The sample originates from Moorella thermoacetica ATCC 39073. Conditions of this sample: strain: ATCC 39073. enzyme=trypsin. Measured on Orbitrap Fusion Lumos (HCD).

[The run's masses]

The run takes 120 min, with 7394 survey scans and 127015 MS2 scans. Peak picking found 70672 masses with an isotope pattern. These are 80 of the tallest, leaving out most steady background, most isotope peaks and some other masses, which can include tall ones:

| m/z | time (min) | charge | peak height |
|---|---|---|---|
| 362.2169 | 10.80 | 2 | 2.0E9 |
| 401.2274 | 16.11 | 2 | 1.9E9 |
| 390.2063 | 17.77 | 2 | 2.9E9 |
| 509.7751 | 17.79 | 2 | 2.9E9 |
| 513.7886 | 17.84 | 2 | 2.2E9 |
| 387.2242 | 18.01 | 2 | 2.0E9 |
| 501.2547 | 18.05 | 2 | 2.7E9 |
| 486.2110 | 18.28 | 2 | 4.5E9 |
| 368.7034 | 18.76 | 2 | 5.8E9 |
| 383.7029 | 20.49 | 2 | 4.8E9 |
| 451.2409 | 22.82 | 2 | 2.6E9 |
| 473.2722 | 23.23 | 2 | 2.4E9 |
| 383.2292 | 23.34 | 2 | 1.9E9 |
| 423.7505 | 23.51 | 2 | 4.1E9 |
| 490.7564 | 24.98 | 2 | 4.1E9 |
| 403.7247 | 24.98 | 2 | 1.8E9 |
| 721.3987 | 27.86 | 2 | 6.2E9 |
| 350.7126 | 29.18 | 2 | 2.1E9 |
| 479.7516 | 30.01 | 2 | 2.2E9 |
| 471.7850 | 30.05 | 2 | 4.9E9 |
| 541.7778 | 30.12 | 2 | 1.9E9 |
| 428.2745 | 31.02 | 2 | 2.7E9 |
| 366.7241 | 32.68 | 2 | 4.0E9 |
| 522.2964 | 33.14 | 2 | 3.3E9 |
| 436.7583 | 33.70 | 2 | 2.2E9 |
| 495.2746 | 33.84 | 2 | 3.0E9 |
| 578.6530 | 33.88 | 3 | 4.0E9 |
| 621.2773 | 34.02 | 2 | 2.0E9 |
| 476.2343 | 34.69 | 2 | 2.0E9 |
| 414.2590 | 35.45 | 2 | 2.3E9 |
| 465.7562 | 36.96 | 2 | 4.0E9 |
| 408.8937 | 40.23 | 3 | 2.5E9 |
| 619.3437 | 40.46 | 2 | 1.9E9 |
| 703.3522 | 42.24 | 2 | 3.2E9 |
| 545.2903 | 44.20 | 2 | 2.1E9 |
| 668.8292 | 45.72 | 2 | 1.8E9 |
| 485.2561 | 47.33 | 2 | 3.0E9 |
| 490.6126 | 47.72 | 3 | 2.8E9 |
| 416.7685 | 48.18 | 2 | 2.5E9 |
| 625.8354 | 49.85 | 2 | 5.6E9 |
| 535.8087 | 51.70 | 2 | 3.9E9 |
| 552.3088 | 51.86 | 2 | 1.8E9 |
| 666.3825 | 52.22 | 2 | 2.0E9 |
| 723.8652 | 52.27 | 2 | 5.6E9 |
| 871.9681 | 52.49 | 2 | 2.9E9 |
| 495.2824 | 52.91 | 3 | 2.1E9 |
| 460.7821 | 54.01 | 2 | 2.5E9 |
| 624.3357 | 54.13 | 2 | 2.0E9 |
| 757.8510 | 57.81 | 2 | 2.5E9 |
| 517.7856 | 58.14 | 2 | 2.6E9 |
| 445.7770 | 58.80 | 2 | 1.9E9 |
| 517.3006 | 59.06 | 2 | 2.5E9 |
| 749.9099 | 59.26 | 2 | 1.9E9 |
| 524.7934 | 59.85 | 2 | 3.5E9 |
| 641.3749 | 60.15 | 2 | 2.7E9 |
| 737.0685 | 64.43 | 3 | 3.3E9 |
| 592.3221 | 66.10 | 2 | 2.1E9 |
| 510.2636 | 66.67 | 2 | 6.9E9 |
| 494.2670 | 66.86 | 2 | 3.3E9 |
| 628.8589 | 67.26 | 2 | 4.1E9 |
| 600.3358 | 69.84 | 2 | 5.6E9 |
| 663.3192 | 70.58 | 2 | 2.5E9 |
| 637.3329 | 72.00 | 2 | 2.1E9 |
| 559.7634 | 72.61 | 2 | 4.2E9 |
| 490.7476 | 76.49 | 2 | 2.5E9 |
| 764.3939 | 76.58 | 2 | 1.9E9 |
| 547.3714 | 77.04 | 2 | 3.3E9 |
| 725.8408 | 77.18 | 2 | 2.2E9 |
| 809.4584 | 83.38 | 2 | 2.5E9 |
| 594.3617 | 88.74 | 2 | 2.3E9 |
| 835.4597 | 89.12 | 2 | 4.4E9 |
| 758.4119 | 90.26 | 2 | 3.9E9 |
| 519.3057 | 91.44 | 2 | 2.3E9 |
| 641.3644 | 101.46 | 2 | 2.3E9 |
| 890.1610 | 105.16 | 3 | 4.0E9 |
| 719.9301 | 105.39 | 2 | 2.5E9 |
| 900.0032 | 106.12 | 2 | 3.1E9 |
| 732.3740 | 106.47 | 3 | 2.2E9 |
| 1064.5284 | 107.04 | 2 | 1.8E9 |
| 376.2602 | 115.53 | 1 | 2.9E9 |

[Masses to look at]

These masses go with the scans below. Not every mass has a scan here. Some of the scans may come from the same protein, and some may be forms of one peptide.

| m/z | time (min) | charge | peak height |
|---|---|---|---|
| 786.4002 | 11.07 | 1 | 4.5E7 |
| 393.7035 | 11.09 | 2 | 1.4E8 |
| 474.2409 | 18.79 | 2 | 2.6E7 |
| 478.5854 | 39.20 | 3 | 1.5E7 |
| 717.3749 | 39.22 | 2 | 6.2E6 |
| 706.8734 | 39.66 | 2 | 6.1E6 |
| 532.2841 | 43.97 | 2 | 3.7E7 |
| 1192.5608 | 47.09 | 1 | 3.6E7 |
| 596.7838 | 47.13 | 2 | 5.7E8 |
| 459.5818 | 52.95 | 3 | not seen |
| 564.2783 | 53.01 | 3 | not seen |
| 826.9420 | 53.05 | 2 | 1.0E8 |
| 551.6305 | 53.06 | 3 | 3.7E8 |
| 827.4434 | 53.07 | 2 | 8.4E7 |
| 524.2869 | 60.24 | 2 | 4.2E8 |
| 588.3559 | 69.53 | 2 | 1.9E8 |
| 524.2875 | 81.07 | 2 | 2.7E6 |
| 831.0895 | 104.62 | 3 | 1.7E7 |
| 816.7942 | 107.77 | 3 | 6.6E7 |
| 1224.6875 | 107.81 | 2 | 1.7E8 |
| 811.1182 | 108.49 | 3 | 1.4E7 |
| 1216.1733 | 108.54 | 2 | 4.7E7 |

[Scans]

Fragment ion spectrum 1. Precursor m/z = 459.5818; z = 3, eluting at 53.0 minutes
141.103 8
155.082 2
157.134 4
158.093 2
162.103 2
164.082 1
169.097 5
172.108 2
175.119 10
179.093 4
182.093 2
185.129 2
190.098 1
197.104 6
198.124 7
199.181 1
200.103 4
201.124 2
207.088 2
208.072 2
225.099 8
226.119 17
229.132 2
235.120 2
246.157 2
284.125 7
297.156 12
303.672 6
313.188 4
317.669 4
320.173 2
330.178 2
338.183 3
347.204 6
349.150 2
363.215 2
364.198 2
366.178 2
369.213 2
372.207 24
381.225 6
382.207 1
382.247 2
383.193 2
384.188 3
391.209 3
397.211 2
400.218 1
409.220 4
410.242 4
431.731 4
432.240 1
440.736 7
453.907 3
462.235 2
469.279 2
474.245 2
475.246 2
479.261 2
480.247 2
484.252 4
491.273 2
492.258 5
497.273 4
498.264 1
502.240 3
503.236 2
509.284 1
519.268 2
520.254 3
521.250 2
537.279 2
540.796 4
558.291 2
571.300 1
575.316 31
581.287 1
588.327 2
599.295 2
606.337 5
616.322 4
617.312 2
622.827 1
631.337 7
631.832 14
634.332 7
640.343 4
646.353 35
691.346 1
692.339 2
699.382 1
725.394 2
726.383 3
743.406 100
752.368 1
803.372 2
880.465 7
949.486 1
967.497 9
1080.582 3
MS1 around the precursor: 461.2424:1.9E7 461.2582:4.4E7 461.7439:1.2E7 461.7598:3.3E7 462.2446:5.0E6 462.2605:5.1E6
Ions assigned:
141.103: internal PA-CO
157.134: internal AL-CO
158.093: y1-NH3
169.097: internal PA
172.108: internal QA-CO
175.119: y1
185.129: internal AL
197.104: internal SH-CO
198.124: a2
200.103: internal QA
201.124: internal LS
207.088: internal SH-H2O
225.099: internal SH
226.119: b2
229.132: y2-NH3
235.120: internal HP
246.157: y2
284.125: internal PAD
297.156: b3
313.188: internal QAL
317.669: b6^2
320.173: internal LSH-H2O
330.178: y3-NH3
338.183: internal LSH
347.204: y3
372.207: y7^2
382.247: a4
397.211: internal PADL
400.218: internal QALS
409.220: internal ALSH
410.242: b4
431.731: y8-H2O^2
440.736: y8^2
453.907: precursor-NH3^3
469.279: a5
475.246: y9-H2O^2
479.261: b5-H2O
480.247: b5-NH3
484.252: y9^2
497.273: b5
540.796: y10^2
558.291: y5-NH3
575.316: y5
606.337: a6
616.322: b6-H2O
631.337: y12-H2O^2
631.832: y12-NH3^2
634.332: b6
640.343: y12^2
646.353: y6
725.394: y7-H2O
726.383: y7-NH3
743.406: y7
880.465: y8
949.486: y9-H2O
967.497: y9
1080.582: y10
Rank 1: PQALSHPADLTAR
Posterior probability: 99%
Not ruled out: n/a

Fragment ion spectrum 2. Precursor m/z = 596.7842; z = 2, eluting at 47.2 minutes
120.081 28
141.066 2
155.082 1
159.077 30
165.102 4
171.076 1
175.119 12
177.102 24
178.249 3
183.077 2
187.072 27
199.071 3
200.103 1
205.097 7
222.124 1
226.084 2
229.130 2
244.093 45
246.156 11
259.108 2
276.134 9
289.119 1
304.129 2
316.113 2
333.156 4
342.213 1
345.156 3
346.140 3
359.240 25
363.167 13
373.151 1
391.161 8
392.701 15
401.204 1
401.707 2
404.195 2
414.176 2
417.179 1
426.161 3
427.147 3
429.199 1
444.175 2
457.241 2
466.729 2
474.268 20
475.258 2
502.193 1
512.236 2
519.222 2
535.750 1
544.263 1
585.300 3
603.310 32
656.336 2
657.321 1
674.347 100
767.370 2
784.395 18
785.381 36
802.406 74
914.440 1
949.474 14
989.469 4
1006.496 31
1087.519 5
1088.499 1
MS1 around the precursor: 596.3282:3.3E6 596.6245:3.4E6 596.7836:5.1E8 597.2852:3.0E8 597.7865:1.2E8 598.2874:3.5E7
Ions assigned:
120.081: F immonium
159.077: a2
175.119: y1
177.102: internal GF-CO
187.072: b2
200.103: internal QA
205.097: internal GF
226.084: b3-H2O
229.130: y2-NH3
244.093: b3
246.156: y2
276.134: internal FQ
316.113: internal AED
333.156: internal GFQ
342.213: y3-NH3
359.240: y3
363.167: a4
373.151: b4-H2O
391.161: b4
392.701: y7-H2O^2
401.707: y7^2
404.195: internal AGFQ
429.199: internal AEDI
444.175: internal QAED
457.241: y4-NH3
466.729: y8-NH3^2
474.268: y4
502.193: b5-NH3
519.222: b5
585.300: y5-H2O
603.310: y5
656.336: y6-H2O
657.321: y6-NH3
674.347: y6
784.395: y7-H2O
785.381: y7-NH3
802.406: y7
949.474: y8
989.469: y9-NH3
1006.496: y9
Rank 1: DAGFQAEDIAR
Posterior probability: 99%
Not ruled out: n/a

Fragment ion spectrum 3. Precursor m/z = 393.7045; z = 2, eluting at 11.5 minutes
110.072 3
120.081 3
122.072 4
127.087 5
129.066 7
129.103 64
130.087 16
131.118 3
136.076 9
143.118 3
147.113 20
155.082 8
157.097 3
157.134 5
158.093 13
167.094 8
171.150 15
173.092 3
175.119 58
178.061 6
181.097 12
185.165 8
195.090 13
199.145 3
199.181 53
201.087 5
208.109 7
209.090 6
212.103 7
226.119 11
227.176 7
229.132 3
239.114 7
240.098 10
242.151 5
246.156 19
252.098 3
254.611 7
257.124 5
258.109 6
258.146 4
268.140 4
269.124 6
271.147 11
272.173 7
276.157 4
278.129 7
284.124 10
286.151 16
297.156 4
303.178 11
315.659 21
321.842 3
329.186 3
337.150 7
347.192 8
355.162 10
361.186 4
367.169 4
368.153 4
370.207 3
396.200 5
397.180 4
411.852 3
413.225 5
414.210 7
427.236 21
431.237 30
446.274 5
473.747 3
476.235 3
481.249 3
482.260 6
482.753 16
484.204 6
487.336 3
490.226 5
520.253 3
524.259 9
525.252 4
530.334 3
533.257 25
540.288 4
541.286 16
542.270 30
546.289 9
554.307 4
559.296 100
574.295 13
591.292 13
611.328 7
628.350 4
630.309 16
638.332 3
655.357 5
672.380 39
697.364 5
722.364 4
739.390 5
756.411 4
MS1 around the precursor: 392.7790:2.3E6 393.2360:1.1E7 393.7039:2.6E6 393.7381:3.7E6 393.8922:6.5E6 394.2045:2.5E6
Ions assigned:
129.103: a2
130.087: y1-NH3
147.113: y1
157.097: b2
258.146: y2-H2O
276.157: y2
315.659: y6^2
347.192: y3
476.235: y4
533.257: y5
630.309: y6
Rank 1: GVPGEAEK
Posterior probability: 99%
Not ruled out: n/a

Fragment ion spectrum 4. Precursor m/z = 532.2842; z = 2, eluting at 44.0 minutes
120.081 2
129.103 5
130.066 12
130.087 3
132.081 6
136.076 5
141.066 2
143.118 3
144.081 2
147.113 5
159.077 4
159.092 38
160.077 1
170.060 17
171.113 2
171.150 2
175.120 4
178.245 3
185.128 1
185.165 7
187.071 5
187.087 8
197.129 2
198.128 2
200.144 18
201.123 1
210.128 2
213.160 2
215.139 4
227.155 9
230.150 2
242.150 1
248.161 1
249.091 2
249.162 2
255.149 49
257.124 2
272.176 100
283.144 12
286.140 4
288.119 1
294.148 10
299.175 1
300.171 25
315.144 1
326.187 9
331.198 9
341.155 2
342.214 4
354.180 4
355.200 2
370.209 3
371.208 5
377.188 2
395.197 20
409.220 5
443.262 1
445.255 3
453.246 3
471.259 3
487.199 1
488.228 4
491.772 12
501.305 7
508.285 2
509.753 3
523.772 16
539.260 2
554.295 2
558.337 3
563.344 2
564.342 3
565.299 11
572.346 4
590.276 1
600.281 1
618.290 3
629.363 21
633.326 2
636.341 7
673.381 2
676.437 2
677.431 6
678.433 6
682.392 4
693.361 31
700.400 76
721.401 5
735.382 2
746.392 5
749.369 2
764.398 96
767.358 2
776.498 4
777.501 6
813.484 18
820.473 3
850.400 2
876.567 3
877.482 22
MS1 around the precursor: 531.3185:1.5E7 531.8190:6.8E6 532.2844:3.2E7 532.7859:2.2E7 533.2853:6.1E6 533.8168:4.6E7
Ions assigned:
129.103: y1-H2O
130.087: y1-NH3
143.118: internal GI-CO
147.113: y1
159.092: W immonium
171.113: internal GI
185.128: internal LA
197.129: internal IT-H2O
215.139: internal IT
230.150: y2-CH4SO
242.150: internal LAG
249.091: internal TM[Oxidation]
257.124: internal AGAG
272.176: a2
294.148: y2
300.171: b2
331.198: y3-CH4SO
371.208: b3
377.188: y3-H2O
395.197: y3
501.305: y5-CH4SO
508.285: y4
523.772: precursor-NH3^2
565.299: y5
629.363: y7-CH4SO
636.341: y6
693.361: y7
700.400: y8-CH4SO
746.392: y8-H2O
764.398: y8
813.484: y9-CH4SO
877.482: y9
Rank 1: WLAGAGITM[Oxidation]K
Posterior probability: 99%
Not ruled out: n/a

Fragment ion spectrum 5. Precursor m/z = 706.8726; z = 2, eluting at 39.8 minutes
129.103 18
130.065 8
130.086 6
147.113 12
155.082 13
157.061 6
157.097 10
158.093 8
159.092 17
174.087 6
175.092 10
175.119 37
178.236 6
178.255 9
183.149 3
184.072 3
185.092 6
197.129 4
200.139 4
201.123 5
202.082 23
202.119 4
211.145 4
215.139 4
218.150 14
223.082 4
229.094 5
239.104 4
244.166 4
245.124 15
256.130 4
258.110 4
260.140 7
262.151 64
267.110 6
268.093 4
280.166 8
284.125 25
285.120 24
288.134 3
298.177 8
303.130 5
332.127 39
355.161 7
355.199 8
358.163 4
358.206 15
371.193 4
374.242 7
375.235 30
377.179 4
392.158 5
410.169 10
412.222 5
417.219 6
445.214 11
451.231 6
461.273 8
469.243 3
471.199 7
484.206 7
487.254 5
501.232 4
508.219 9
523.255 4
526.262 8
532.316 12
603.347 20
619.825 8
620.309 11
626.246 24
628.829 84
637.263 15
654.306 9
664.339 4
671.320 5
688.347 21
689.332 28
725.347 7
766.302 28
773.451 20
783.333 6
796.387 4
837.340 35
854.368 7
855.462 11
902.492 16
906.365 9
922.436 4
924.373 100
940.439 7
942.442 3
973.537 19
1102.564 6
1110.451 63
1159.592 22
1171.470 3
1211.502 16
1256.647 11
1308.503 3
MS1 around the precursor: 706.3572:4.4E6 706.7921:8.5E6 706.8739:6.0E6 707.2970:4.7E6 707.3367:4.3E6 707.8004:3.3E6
Compared with scan 3, the neutral mass is about 626.34 Da heavier. The peaks in common include scan 3's b2 and y1. Moved by the same mass: that scan's y2 to 902.492 (y9 here), y3 to 973.537 (y10 here), y4 to 1102.564 (y11 here), y5 to 1159.592 (y12 here), y6 to 1256.647 (y13 here).
Ions assigned:
129.103: a2
130.086: y1-NH3
147.113: y1
157.097: b2
200.139: y2-H2O
201.123: y2-NH3
218.150: y2
258.110: internal GEA
284.125: internal PGE
355.161: internal PGEA
371.193: internal AEK[Acetyl]
374.242: y4
461.273: y5
484.206: internal PGEAE
532.316: y6
603.347: y7
619.825: y13-H2O^2
620.309: y13-NH3^2
628.829: y13^2
654.306: internal PGEAEK[Acetyl]
773.451: y8
902.492: y9
973.537: y10
1102.564: y11
1159.592: y12
1256.647: y13
Rank 1: GVPGEAEK[Acetyl]AASGVAK
Posterior probability: 90%
Not ruled out: n/a

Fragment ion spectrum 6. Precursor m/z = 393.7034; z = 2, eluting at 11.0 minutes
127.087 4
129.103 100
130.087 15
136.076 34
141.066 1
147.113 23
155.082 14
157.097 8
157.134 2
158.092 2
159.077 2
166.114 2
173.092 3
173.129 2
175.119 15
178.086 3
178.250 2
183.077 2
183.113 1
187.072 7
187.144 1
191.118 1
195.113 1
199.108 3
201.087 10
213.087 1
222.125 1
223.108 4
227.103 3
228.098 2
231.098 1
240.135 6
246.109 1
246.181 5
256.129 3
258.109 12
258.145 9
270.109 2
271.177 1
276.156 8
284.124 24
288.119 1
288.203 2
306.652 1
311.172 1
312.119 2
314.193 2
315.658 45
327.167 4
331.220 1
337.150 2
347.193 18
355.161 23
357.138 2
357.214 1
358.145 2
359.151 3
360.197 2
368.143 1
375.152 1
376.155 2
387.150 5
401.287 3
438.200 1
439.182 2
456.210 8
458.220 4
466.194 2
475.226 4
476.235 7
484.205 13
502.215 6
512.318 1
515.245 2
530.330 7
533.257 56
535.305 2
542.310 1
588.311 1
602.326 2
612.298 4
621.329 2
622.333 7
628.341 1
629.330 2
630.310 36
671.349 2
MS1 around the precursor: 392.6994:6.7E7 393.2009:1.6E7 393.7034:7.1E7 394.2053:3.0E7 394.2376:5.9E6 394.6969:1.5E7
Same precursor as scan 3 and at about the same time. Recurring here: scan 3's b2, y1, y2, y3, y4, y5, y6 and y6^2.
Ions assigned:
127.087: internal PG-CO
129.103: a2
130.087: y1-NH3
147.113: y1
155.082: internal PG
157.097: b2
159.077: internal GE-CO
173.092: internal EA-CO
183.077: internal EA-H2O
187.072: internal GE
201.087: internal EA
258.109: internal GEA
258.145: y2-H2O
276.156: y2
284.124: internal PGE
306.652: y6-H2O^2
311.172: b4
315.658: y6^2
347.193: y3
355.161: internal PGEA
387.150: internal GEAE
458.220: y4-H2O
476.235: y4
484.205: internal PGEAE
515.245: y5-H2O
533.257: y5
612.298: y6-H2O
630.310: y6
Rank 1: GVPGEAEK
Posterior probability: 99%
Not ruled out: n/a

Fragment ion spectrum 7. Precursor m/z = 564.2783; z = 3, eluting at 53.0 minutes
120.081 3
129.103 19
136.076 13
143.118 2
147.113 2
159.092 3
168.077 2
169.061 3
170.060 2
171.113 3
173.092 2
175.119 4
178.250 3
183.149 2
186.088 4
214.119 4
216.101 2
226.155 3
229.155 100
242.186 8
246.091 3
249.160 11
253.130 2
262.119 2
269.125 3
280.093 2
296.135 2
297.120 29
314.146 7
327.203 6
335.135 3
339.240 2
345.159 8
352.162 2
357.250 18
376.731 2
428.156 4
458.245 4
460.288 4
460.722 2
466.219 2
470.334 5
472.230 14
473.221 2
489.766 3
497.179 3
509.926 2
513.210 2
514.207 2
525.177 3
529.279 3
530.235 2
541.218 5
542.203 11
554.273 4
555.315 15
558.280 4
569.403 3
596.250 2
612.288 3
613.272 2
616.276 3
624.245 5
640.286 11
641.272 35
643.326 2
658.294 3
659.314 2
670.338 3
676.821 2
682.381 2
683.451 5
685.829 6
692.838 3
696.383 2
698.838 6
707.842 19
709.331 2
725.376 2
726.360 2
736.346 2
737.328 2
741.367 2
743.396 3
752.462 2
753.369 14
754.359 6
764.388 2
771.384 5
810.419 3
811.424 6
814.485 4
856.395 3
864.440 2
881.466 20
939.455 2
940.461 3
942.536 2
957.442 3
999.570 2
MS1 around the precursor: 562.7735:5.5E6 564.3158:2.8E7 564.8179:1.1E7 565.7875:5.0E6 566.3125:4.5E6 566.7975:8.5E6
Ions assigned:
136.076: Y immonium
175.119: y1
249.160: a2
460.288: y4
472.230: y13^3
509.926: y14^3
558.280: precursor-H2O^3
616.276: b11^2
659.314: y12^2
698.838: y13-H2O^2
707.842: y13^2
764.388: y14^2
Rank 1: YLPQALSHPADLTAR with a calcium ion in place of two protons (+37.947 Da); the site is not settled
Posterior probability: 40%
Not ruled out: other (60%)

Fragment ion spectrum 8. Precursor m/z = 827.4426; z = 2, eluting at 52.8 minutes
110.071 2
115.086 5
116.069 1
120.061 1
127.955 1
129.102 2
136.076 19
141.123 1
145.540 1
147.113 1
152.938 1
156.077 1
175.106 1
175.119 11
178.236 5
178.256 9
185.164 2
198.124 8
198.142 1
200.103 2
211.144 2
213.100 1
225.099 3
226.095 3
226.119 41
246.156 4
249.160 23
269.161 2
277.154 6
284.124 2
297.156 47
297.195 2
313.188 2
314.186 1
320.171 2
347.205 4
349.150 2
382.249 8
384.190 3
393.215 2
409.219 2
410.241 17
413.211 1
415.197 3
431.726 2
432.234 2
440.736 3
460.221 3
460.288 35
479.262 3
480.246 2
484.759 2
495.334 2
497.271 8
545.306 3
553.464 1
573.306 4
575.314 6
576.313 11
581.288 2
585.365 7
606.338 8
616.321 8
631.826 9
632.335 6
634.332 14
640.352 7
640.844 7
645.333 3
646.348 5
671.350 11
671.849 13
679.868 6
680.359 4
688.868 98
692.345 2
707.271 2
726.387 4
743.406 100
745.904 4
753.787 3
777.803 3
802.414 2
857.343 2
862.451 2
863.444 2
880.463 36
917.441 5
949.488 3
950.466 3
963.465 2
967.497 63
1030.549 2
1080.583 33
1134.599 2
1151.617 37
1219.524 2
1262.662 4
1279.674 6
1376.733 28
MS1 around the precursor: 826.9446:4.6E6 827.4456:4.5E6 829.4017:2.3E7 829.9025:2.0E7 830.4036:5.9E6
Ions assigned:
110.071: H immonium
136.076: Y immonium
175.119: y1
198.124: internal PQ-CO
200.103: internal QA
211.144: internal LP
225.099: internal SH
226.119: internal PQ
246.156: y2
249.160: a2
277.154: b2
284.124: internal PAD
297.156: internal PQA
313.188: internal QAL
347.205: y3
409.219: internal ALSH
410.241: internal LPQA
431.726: y8-H2O^2
440.736: y8^2
460.288: y4
497.271: internal PQALS
545.306: a5
573.306: b5
575.314: y5
576.313: y11^2
631.826: y12-NH3^2
634.332: internal PQALSH
645.333: b12-NH3^2
646.348: y6
679.868: y13-H2O^2
680.359: y13-NH3^2
688.868: y13^2
726.387: y7-NH3
743.406: y7
862.451: y8-H2O
863.444: y8-NH3
880.463: y8
949.488: y9-H2O
950.466: y9-NH3
967.497: y9
1080.583: y10
1134.599: y11-NH3
1151.617: y11
1262.662: y12-NH3
1279.674: y12
1376.733: y13
Rank 1: YLPQALSHPADLTAR with an M+1 precursor
Posterior probability: 99%
Not ruled out: n/a

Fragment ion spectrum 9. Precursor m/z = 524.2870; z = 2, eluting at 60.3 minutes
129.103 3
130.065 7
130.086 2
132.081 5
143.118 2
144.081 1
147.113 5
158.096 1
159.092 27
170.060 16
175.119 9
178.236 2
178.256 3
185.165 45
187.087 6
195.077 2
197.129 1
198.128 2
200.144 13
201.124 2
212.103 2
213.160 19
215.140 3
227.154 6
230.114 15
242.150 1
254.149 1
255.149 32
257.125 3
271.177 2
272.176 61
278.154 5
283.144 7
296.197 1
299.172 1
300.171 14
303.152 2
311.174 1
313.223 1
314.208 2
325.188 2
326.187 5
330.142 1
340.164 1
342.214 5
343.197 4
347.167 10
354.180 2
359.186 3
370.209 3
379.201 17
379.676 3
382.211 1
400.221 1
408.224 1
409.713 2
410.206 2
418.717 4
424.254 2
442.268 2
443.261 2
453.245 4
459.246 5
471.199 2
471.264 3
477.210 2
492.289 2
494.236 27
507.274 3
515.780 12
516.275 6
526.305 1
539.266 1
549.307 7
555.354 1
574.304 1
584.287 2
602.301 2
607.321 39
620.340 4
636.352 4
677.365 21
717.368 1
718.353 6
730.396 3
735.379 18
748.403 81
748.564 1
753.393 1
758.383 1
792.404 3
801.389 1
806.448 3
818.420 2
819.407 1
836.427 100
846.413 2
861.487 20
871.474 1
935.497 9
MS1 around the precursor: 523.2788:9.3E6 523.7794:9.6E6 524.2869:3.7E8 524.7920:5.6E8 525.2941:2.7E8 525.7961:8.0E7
Relative to scan 4, the neutral mass is about 15.99 Da lighter. The peaks in common include that scan's b2 and y1. Shifted by that mass: scan 4's y2 to 278.154, y3 to 379.201, y4 to 492.289, y5 to 549.307, y6 to 620.340.
Ions assigned:
129.103: y1-H2O
130.086: y1-NH3
147.113: y1
159.092: W immonium
242.150: internal LAG
257.125: internal AGAG
272.176: a2
278.154: y2
299.172: internal GAGI
300.171: b2
343.197: internal AGIT
379.201: y3
492.289: y4
549.307: y5
620.340: y6
677.365: y7
730.396: y8-H2O
748.403: y8
861.487: y9
Rank 1: WLAGAGITMK
Posterior probability: 99%
Not ruled out: n/a
Likely also present: LVTQLFGDR/2 at m/z 524.79, with y1 175.119, b2 213.160, b3 314.208, y3 347.167, b4 442.268, y4 494.236, b5 555.354, y5 607.321, y6 735.379, y7 836.427, y8 935.497

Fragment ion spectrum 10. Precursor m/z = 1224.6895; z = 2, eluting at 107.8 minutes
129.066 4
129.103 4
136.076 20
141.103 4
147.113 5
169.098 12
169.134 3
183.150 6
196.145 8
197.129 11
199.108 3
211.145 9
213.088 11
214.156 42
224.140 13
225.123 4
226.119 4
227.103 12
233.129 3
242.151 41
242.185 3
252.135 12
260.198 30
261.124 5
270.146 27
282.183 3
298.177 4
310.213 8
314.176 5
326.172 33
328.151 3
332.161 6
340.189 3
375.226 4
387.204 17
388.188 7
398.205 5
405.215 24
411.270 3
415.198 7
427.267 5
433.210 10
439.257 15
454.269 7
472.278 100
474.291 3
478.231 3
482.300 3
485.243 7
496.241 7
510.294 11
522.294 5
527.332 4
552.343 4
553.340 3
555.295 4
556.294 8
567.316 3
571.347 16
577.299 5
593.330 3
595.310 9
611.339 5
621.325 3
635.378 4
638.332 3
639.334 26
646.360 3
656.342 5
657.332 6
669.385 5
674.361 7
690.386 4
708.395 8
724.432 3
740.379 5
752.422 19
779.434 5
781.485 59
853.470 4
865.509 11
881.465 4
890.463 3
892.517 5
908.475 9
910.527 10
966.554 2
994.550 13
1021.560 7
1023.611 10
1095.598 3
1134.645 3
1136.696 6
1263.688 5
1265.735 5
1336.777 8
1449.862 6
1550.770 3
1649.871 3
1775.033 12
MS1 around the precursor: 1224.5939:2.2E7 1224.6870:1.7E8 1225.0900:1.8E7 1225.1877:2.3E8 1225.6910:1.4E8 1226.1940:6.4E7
Ions assigned:
129.103: y1-H2O
136.076: Y immonium
141.103: internal PA-CO
147.113: y1
169.098: internal PA
169.134: internal VP-CO
183.150: internal PI-CO
197.129: internal VP
199.108: internal TP
211.145: internal PI
213.088: internal PD
214.156: a2
224.140: b2-H2O
225.123: b2-NH3
227.103: internal PE
233.129: internal YP-CO
242.151: b2
242.185: y2-H2O
252.135: internal PAT-H2O
260.198: y2
261.124: internal YP
270.146: internal PAT
310.213: internal PIV
326.172: internal PEV
328.151: internal TPE
332.161: internal YPA
340.189: internal LEP
375.226: y3
387.204: b3-H2O
388.188: b3-NH3
405.215: b3
433.210: internal YPAT
439.257: internal PEVL
454.269: y4-H2O
472.278: y4
485.243: b4-NH3
496.241: internal PATPE
510.294: internal PEVLA
522.294: internal PIVPD
553.340: y5-H2O
555.295: b5-H2O
571.347: y5
595.310: internal PATPEV
635.378: internal PIVPDL
639.334: internal PEVLAE
656.342: b6-H2O
657.332: b6-NH3
781.485: y7
892.517: y8-H2O
910.527: y8
1023.611: y9
1095.598: y20-NH3^2
1136.696: y10
1265.735: y11
1336.777: y12
1449.862: y13
1649.871: b15-H2O
1775.033: y16
Rank 1: QIYPATPEVLAEILEPIVPDLK
Posterior probability: 99%
Not ruled out: n/a

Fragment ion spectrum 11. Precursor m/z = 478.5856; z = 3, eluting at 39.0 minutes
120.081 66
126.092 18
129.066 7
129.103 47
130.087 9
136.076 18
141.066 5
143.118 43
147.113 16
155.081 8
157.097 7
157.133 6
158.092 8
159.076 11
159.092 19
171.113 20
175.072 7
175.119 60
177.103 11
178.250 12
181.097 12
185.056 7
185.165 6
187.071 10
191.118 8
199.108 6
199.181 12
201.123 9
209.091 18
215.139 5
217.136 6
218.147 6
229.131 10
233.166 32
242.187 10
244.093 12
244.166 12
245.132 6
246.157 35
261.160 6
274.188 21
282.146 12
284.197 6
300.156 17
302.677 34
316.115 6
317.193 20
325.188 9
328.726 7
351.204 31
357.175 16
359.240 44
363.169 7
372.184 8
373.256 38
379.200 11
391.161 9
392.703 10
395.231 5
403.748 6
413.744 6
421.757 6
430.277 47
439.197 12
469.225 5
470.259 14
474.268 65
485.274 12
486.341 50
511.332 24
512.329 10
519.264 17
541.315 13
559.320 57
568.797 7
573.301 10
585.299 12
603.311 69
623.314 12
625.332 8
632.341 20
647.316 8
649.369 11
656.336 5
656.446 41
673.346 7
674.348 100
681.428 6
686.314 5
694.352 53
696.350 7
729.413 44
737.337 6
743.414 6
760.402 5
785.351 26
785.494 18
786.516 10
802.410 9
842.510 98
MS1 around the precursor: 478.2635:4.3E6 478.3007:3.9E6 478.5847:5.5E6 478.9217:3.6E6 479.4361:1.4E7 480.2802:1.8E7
Relative to scan 2, this peptide measures about 241.18 Da heavier. Recurring here: scan 2's y1, y2, y3, y4, y5, y6 and y7. Moved by the same mass: that scan's b3 to 485.274 (b5 here), b4 to 632.341 (b6 here), b5 to 760.402 (b7 here).
Ions assigned:
120.081: F immonium
158.092: y1-NH3
175.119: y1
229.131: y2-NH3
242.187: b2
244.093: internal DAG
246.157: y2
300.156: internal DIA
316.115: internal AED
359.240: y3
391.161: internal DAGF
392.703: y7-H2O^2
474.268: y4
485.274: b5
585.299: y5-H2O
603.311: y5
632.341: b6
656.336: y6-H2O
674.348: y6
760.402: b7
802.410: y7
Rank 1: LKDAGFQAEDIAR
Posterior probability: 99%
Not ruled out: n/a

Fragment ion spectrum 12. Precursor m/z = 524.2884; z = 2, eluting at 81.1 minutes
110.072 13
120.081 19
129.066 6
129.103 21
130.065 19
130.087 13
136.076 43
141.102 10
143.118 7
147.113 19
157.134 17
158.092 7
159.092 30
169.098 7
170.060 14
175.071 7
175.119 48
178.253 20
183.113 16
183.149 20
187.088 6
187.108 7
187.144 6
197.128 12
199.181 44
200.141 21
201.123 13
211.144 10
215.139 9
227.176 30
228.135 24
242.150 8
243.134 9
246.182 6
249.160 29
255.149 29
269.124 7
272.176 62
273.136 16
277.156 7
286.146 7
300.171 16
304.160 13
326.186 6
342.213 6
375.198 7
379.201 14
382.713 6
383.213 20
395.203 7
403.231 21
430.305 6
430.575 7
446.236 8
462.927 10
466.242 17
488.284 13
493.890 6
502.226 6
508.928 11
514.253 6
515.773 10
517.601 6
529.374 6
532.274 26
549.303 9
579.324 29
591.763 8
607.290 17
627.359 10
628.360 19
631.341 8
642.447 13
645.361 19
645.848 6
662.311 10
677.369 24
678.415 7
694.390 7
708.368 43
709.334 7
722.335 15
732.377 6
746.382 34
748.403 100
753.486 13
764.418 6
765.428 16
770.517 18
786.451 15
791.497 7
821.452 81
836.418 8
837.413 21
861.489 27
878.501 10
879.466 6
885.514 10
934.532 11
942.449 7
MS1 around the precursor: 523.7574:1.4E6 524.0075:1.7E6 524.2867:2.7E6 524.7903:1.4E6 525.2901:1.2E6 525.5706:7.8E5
Same precursor as scan 9, but 21 min later. The peaks in common include scan 9's b2, y1, y3, y5, y7, y8 and y9.
Ions assigned:
129.103: y1-H2O
130.087: y1-NH3
147.113: y1
159.092: W immonium
242.150: internal LAG
272.176: a2
300.171: b2
379.201: y3
515.773: precursor-NH3^2
532.274: y5-NH3
549.303: y5
677.369: y7
748.403: y8
861.489: y9
Rank 1: WLAGAGITMK
Posterior probability: 99%
Not ruled out: n/a
Likely also present: LLLELAGYR/2 at m/z 524.31, with y1 175.119, b2 227.176, y3 395.203, y4 466.242, y5 579.324, y6 708.368, y7 821.452, y8 934.532

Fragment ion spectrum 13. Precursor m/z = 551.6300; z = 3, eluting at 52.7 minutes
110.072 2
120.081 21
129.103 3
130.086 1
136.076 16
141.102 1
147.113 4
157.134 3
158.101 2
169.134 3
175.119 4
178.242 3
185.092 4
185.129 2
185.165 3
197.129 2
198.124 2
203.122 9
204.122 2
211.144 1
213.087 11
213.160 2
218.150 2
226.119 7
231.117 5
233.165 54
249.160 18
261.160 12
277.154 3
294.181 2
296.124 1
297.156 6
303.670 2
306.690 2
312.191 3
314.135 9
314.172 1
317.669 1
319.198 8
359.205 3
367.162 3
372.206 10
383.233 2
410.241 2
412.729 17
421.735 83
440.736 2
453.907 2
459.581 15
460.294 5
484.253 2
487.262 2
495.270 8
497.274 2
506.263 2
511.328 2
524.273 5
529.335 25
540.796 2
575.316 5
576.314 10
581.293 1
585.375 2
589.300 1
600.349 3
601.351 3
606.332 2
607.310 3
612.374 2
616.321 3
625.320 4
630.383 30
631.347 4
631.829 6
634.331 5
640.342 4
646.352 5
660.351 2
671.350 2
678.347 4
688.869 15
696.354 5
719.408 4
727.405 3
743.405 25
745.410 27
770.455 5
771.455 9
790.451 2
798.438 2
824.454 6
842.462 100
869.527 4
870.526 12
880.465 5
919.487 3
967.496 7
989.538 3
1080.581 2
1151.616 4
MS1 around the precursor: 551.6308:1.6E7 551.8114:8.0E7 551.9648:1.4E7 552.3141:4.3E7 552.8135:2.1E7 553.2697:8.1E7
Compared with scan 1, the neutral mass is about 276.14 Da heavier. Shared peaks include that scan's y7^2, y8, y8^2, y9, y9^2, y10, y10^2 and y12^2.
Ions assigned:
110.072: H immonium
136.076: Y immonium
175.119: y1
249.160: a2
277.154: b2
297.156: internal PQA
372.206: y7^2
410.241: internal LPQA
440.736: y8^2
459.581: y13^3
460.294: y4
484.253: y9^2
495.270: b9-H2O^2
497.274: y14^3
540.796: y10^2
575.316: y5
576.314: y11^2
631.829: y12-NH3^2
634.331: internal PQALSH
640.342: y12^2
646.352: y6
688.869: y13^2
743.405: y7
745.410: y14^2
880.465: y8
967.496: y9
1080.581: y10
1151.616: y11
Rank 1: YLPQALSHPADLTAR
Posterior probability: 99%
Not ruled out: n/a
Likely also present: ALEAPVSAAFK/2 at m/z 552.31, with y1 147.113, b2 185.129, y2 294.181, b3 314.172, y7 719.408, y8 790.451, y9 919.487

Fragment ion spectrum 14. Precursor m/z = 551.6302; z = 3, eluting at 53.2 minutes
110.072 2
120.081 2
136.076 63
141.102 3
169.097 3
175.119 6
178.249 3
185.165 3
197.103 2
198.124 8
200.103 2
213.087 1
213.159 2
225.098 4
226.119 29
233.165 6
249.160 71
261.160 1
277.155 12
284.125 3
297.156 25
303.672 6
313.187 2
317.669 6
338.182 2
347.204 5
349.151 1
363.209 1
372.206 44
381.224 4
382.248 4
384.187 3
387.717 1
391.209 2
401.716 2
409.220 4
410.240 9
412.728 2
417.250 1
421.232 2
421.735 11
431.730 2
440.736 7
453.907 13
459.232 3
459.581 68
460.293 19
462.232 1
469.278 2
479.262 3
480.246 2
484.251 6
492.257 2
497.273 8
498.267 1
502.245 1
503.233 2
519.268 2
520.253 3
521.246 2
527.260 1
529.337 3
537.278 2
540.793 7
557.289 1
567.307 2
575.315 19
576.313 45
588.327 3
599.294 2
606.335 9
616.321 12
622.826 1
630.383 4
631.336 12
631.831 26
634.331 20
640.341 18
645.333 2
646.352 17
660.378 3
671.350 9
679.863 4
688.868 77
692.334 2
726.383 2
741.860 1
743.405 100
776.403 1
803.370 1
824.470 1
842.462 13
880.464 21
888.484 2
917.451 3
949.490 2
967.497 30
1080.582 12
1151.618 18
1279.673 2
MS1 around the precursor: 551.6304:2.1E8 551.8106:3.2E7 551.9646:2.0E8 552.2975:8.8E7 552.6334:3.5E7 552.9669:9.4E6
Same precursor as scan 13 and at about the same time. Recurring here: scan 13's y10, y10^2, y11, y11^2, y12^2, y13^2, y13^3 and y14^3.
Ions assigned:
110.072: H immonium
136.076: Y immonium
141.102: internal PA-CO
169.097: internal PA
175.119: y1
197.103: internal SH-CO
198.124: internal PQ-CO
200.103: internal QA
225.098: internal SH
226.119: internal PQ
249.160: a2
277.155: b2
284.125: internal PAD
297.156: internal PQA
313.187: internal QAL
338.182: internal LSH
347.204: y3
372.206: y7^2
409.220: internal ALSH
410.240: internal LPQA
431.730: y8-H2O^2
440.736: y8^2
459.581: y13^3
460.293: y4
484.251: y9^2
497.273: y14^3
540.793: y10^2
567.307: y11-H2O^2
575.315: y5
576.313: y11^2
631.336: y12-H2O^2
631.831: y12-NH3^2
634.331: internal PQALSH
640.341: y12^2
645.333: b12-NH3^2
646.352: y6
679.863: y13-H2O^2
688.868: y13^2
726.383: y7-NH3
743.405: y7
880.464: y8
949.490: y9-H2O
967.497: y9
1080.582: y10
1151.618: y11
1279.673: y12
Rank 1: YLPQALSHPADLTAR
Posterior probability: 99%
Not ruled out: n/a

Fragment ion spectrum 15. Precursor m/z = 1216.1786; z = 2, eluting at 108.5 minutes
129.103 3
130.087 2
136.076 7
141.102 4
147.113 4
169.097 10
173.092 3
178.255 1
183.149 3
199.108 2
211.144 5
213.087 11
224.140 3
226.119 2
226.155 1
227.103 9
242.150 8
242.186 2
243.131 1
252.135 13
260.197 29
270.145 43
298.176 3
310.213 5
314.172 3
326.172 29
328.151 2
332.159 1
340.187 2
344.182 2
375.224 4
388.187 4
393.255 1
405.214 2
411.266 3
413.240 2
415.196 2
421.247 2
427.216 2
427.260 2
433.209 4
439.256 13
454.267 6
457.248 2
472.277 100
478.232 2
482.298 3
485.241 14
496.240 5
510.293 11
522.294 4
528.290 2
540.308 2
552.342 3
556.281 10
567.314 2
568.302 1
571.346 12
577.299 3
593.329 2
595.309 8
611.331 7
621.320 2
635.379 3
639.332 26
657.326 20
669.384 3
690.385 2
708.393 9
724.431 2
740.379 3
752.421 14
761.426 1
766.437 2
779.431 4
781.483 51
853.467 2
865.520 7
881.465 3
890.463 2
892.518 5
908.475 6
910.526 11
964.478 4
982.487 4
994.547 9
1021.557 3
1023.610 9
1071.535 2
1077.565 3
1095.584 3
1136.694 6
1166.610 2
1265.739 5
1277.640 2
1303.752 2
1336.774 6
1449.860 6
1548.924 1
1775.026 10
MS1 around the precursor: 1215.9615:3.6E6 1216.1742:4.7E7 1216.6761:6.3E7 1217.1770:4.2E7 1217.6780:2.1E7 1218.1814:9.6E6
Against scan 10, the neutral mass is about 17.02 Da lighter. Shared peaks include scan 10's y7, y8, y9, y10, y11, y12, y13 and y16. Moved by the same mass: scan 10's b3 to 388.187.
Ions assigned:
129.103: y1-H2O
130.087: y1-NH3
136.076: Y immonium
141.102: internal PA-CO
147.113: y1
169.097: internal PA
173.092: internal AT
183.149: internal PI-CO
199.108: internal TP
211.144: internal PI
213.087: internal PD
227.103: internal PE
242.186: y2-H2O
252.135: internal PAT-H2O
260.197: y2
270.145: internal PAT
310.213: internal PIV
314.172: internal LAE
326.172: internal PEV
328.151: internal TPE
332.159: internal YPA
340.187: internal LEP
375.224: y3
388.187: b3
413.240: internal EVLA
433.209: internal YPAT
439.256: internal PEVL
454.267: y4-H2O
457.248: a4
472.277: y4
485.241: b4
496.240: internal PATPE
510.293: internal PEVLA
522.294: internal PIVPD
556.281: b5
571.346: y5
595.309: internal PATPEV
635.379: internal PIVPDL
639.332: internal PEVLAE
657.326: b6
781.483: y7
892.518: y8-H2O
910.526: y8
964.478: b9-H2O
982.487: b9
1023.610: y9
1077.565: b10-H2O
1095.584: b10
1136.694: y10
1166.610: b11
1265.739: y11
1277.640: b12-H2O
1336.774: y12
1449.860: y13
1548.924: y14
1775.026: y16
Rank 1: [Gln->pyro-Glu]-QIYPATPEVLAEILEPIVPDLK
Posterior probability: 99%
Not ruled out: n/a

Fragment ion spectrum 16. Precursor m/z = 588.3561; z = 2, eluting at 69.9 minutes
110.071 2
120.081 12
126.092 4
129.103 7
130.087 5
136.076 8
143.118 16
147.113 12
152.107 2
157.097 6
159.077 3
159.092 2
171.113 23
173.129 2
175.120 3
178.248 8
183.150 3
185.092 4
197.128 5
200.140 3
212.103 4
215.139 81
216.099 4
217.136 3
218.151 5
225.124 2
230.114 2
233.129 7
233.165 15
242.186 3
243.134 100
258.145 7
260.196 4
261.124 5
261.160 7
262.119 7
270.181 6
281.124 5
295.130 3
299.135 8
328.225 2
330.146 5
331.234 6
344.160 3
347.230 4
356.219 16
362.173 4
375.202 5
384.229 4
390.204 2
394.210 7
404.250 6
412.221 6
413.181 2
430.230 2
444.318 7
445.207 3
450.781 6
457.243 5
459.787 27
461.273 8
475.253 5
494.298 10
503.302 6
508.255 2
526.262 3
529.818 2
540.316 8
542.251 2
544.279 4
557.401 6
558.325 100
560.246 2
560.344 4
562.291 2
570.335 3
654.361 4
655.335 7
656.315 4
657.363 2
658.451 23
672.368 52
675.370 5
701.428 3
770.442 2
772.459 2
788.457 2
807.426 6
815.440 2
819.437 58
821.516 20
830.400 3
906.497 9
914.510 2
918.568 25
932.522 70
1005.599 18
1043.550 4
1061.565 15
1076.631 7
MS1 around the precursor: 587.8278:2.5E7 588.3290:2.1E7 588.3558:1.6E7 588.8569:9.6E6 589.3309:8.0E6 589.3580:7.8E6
Ions assigned:
129.103: y1-H2O
130.087: y1-NH3
136.076: Y immonium
143.118: a2
147.113: y1
171.113: b2
200.140: y2-H2O
218.151: y2
258.145: b3
328.225: internal TII
331.234: y3
344.160: internal PYT-H2O
362.173: internal PYT
444.318: y4
450.781: y8-H2O^2
459.787: y8^2
475.253: internal PYTI
494.298: y9-H2O^2
503.302: y9^2
529.818: y10-H2O^2
557.401: y5
658.451: y6
701.428: internal PYTIIL
821.516: y7
918.568: y8
1005.599: y9
1076.631: y10
Rank 1: VASPYTIILAK
Posterior probability: 99%
Not ruled out: n/a
Likely also present: LELFNPGGSIK/2 at m/z 587.83, with b2 243.134, y2 260.196, y3 347.230, b3 356.219, y4 404.250, y5 461.273, y6 558.325, y7 672.368, y8 819.437, y9 932.522, y10 1061.565

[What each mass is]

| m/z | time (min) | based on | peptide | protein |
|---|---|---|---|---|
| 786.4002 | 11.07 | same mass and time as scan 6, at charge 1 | GVPGEAEK | Iron-containing alcohol dehydrogenase (Q2RH78) |
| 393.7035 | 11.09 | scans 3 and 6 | GVPGEAEK | Iron-containing alcohol dehydrogenase (Q2RH78) |
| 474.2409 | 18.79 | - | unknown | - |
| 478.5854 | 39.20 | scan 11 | LKDAGFQAEDIAR | Iron-containing alcohol dehydrogenase (Q2RH78) |
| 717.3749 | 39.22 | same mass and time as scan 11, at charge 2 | LKDAGFQAEDIAR | Iron-containing alcohol dehydrogenase (Q2RH78) |
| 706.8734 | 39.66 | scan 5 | GVPGEAEK[Acetyl]AASGVAK | Iron-containing alcohol dehydrogenase (Q2RH78) |
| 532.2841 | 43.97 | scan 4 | WLAGAGITM[Oxidation]K | Iron-containing alcohol dehydrogenase (Q2RH78) |
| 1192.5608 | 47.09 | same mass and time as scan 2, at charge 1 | DAGFQAEDIAR | Iron-containing alcohol dehydrogenase (Q2RH78) |
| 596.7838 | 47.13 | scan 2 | DAGFQAEDIAR | Iron-containing alcohol dehydrogenase (Q2RH78) |
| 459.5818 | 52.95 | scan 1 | PQALSHPADLTAR | Iron-containing alcohol dehydrogenase (Q2RH78) |
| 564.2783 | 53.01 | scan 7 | YLPQALSHPADLTAR with a calcium ion in place of two protons (+37.947 Da); the site is not settled (only a guess) | Iron-containing alcohol dehydrogenase (Q2RH78), if the peptide is right |
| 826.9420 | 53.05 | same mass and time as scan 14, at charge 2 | YLPQALSHPADLTAR | Iron-containing alcohol dehydrogenase (Q2RH78) |
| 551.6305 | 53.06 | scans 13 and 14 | YLPQALSHPADLTAR | Iron-containing alcohol dehydrogenase (Q2RH78) |
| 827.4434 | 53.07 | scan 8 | YLPQALSHPADLTAR with an M+1 precursor | Iron-containing alcohol dehydrogenase (Q2RH78) |
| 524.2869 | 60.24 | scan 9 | WLAGAGITMK | Iron-containing alcohol dehydrogenase (Q2RH78) |
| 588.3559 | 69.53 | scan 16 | VASPYTIILAK | Iron-containing alcohol dehydrogenase (Q2RH78) |
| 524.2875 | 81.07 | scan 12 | WLAGAGITMK | Iron-containing alcohol dehydrogenase (Q2RH78) |
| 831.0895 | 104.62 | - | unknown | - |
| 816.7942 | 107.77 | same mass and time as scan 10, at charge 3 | QIYPATPEVLAEILEPIVPDLK | Iron-containing alcohol dehydrogenase (Q2RH78) |
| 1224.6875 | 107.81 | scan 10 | QIYPATPEVLAEILEPIVPDLK | Iron-containing alcohol dehydrogenase (Q2RH78) |
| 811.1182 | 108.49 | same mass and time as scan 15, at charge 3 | [Gln->pyro-Glu]-QIYPATPEVLAEILEPIVPDLK | Iron-containing alcohol dehydrogenase (Q2RH78) |
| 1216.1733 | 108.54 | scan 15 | [Gln->pyro-Glu]-QIYPATPEVLAEILEPIVPDLK | Iron-containing alcohol dehydrogenase (Q2RH78) |

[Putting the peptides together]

- Scans 1, 2, 3, 4, 5, 6, 8, 9, 10, 11, 12, 13, 14, 15 and 16: 9 peptides of Iron-containing alcohol dehydrogenase (Moth_1911, Q2RH78). These scans cover residues 220-230, 239-253 and 305-364 of its 399 residues. Scan 7 may belong here too.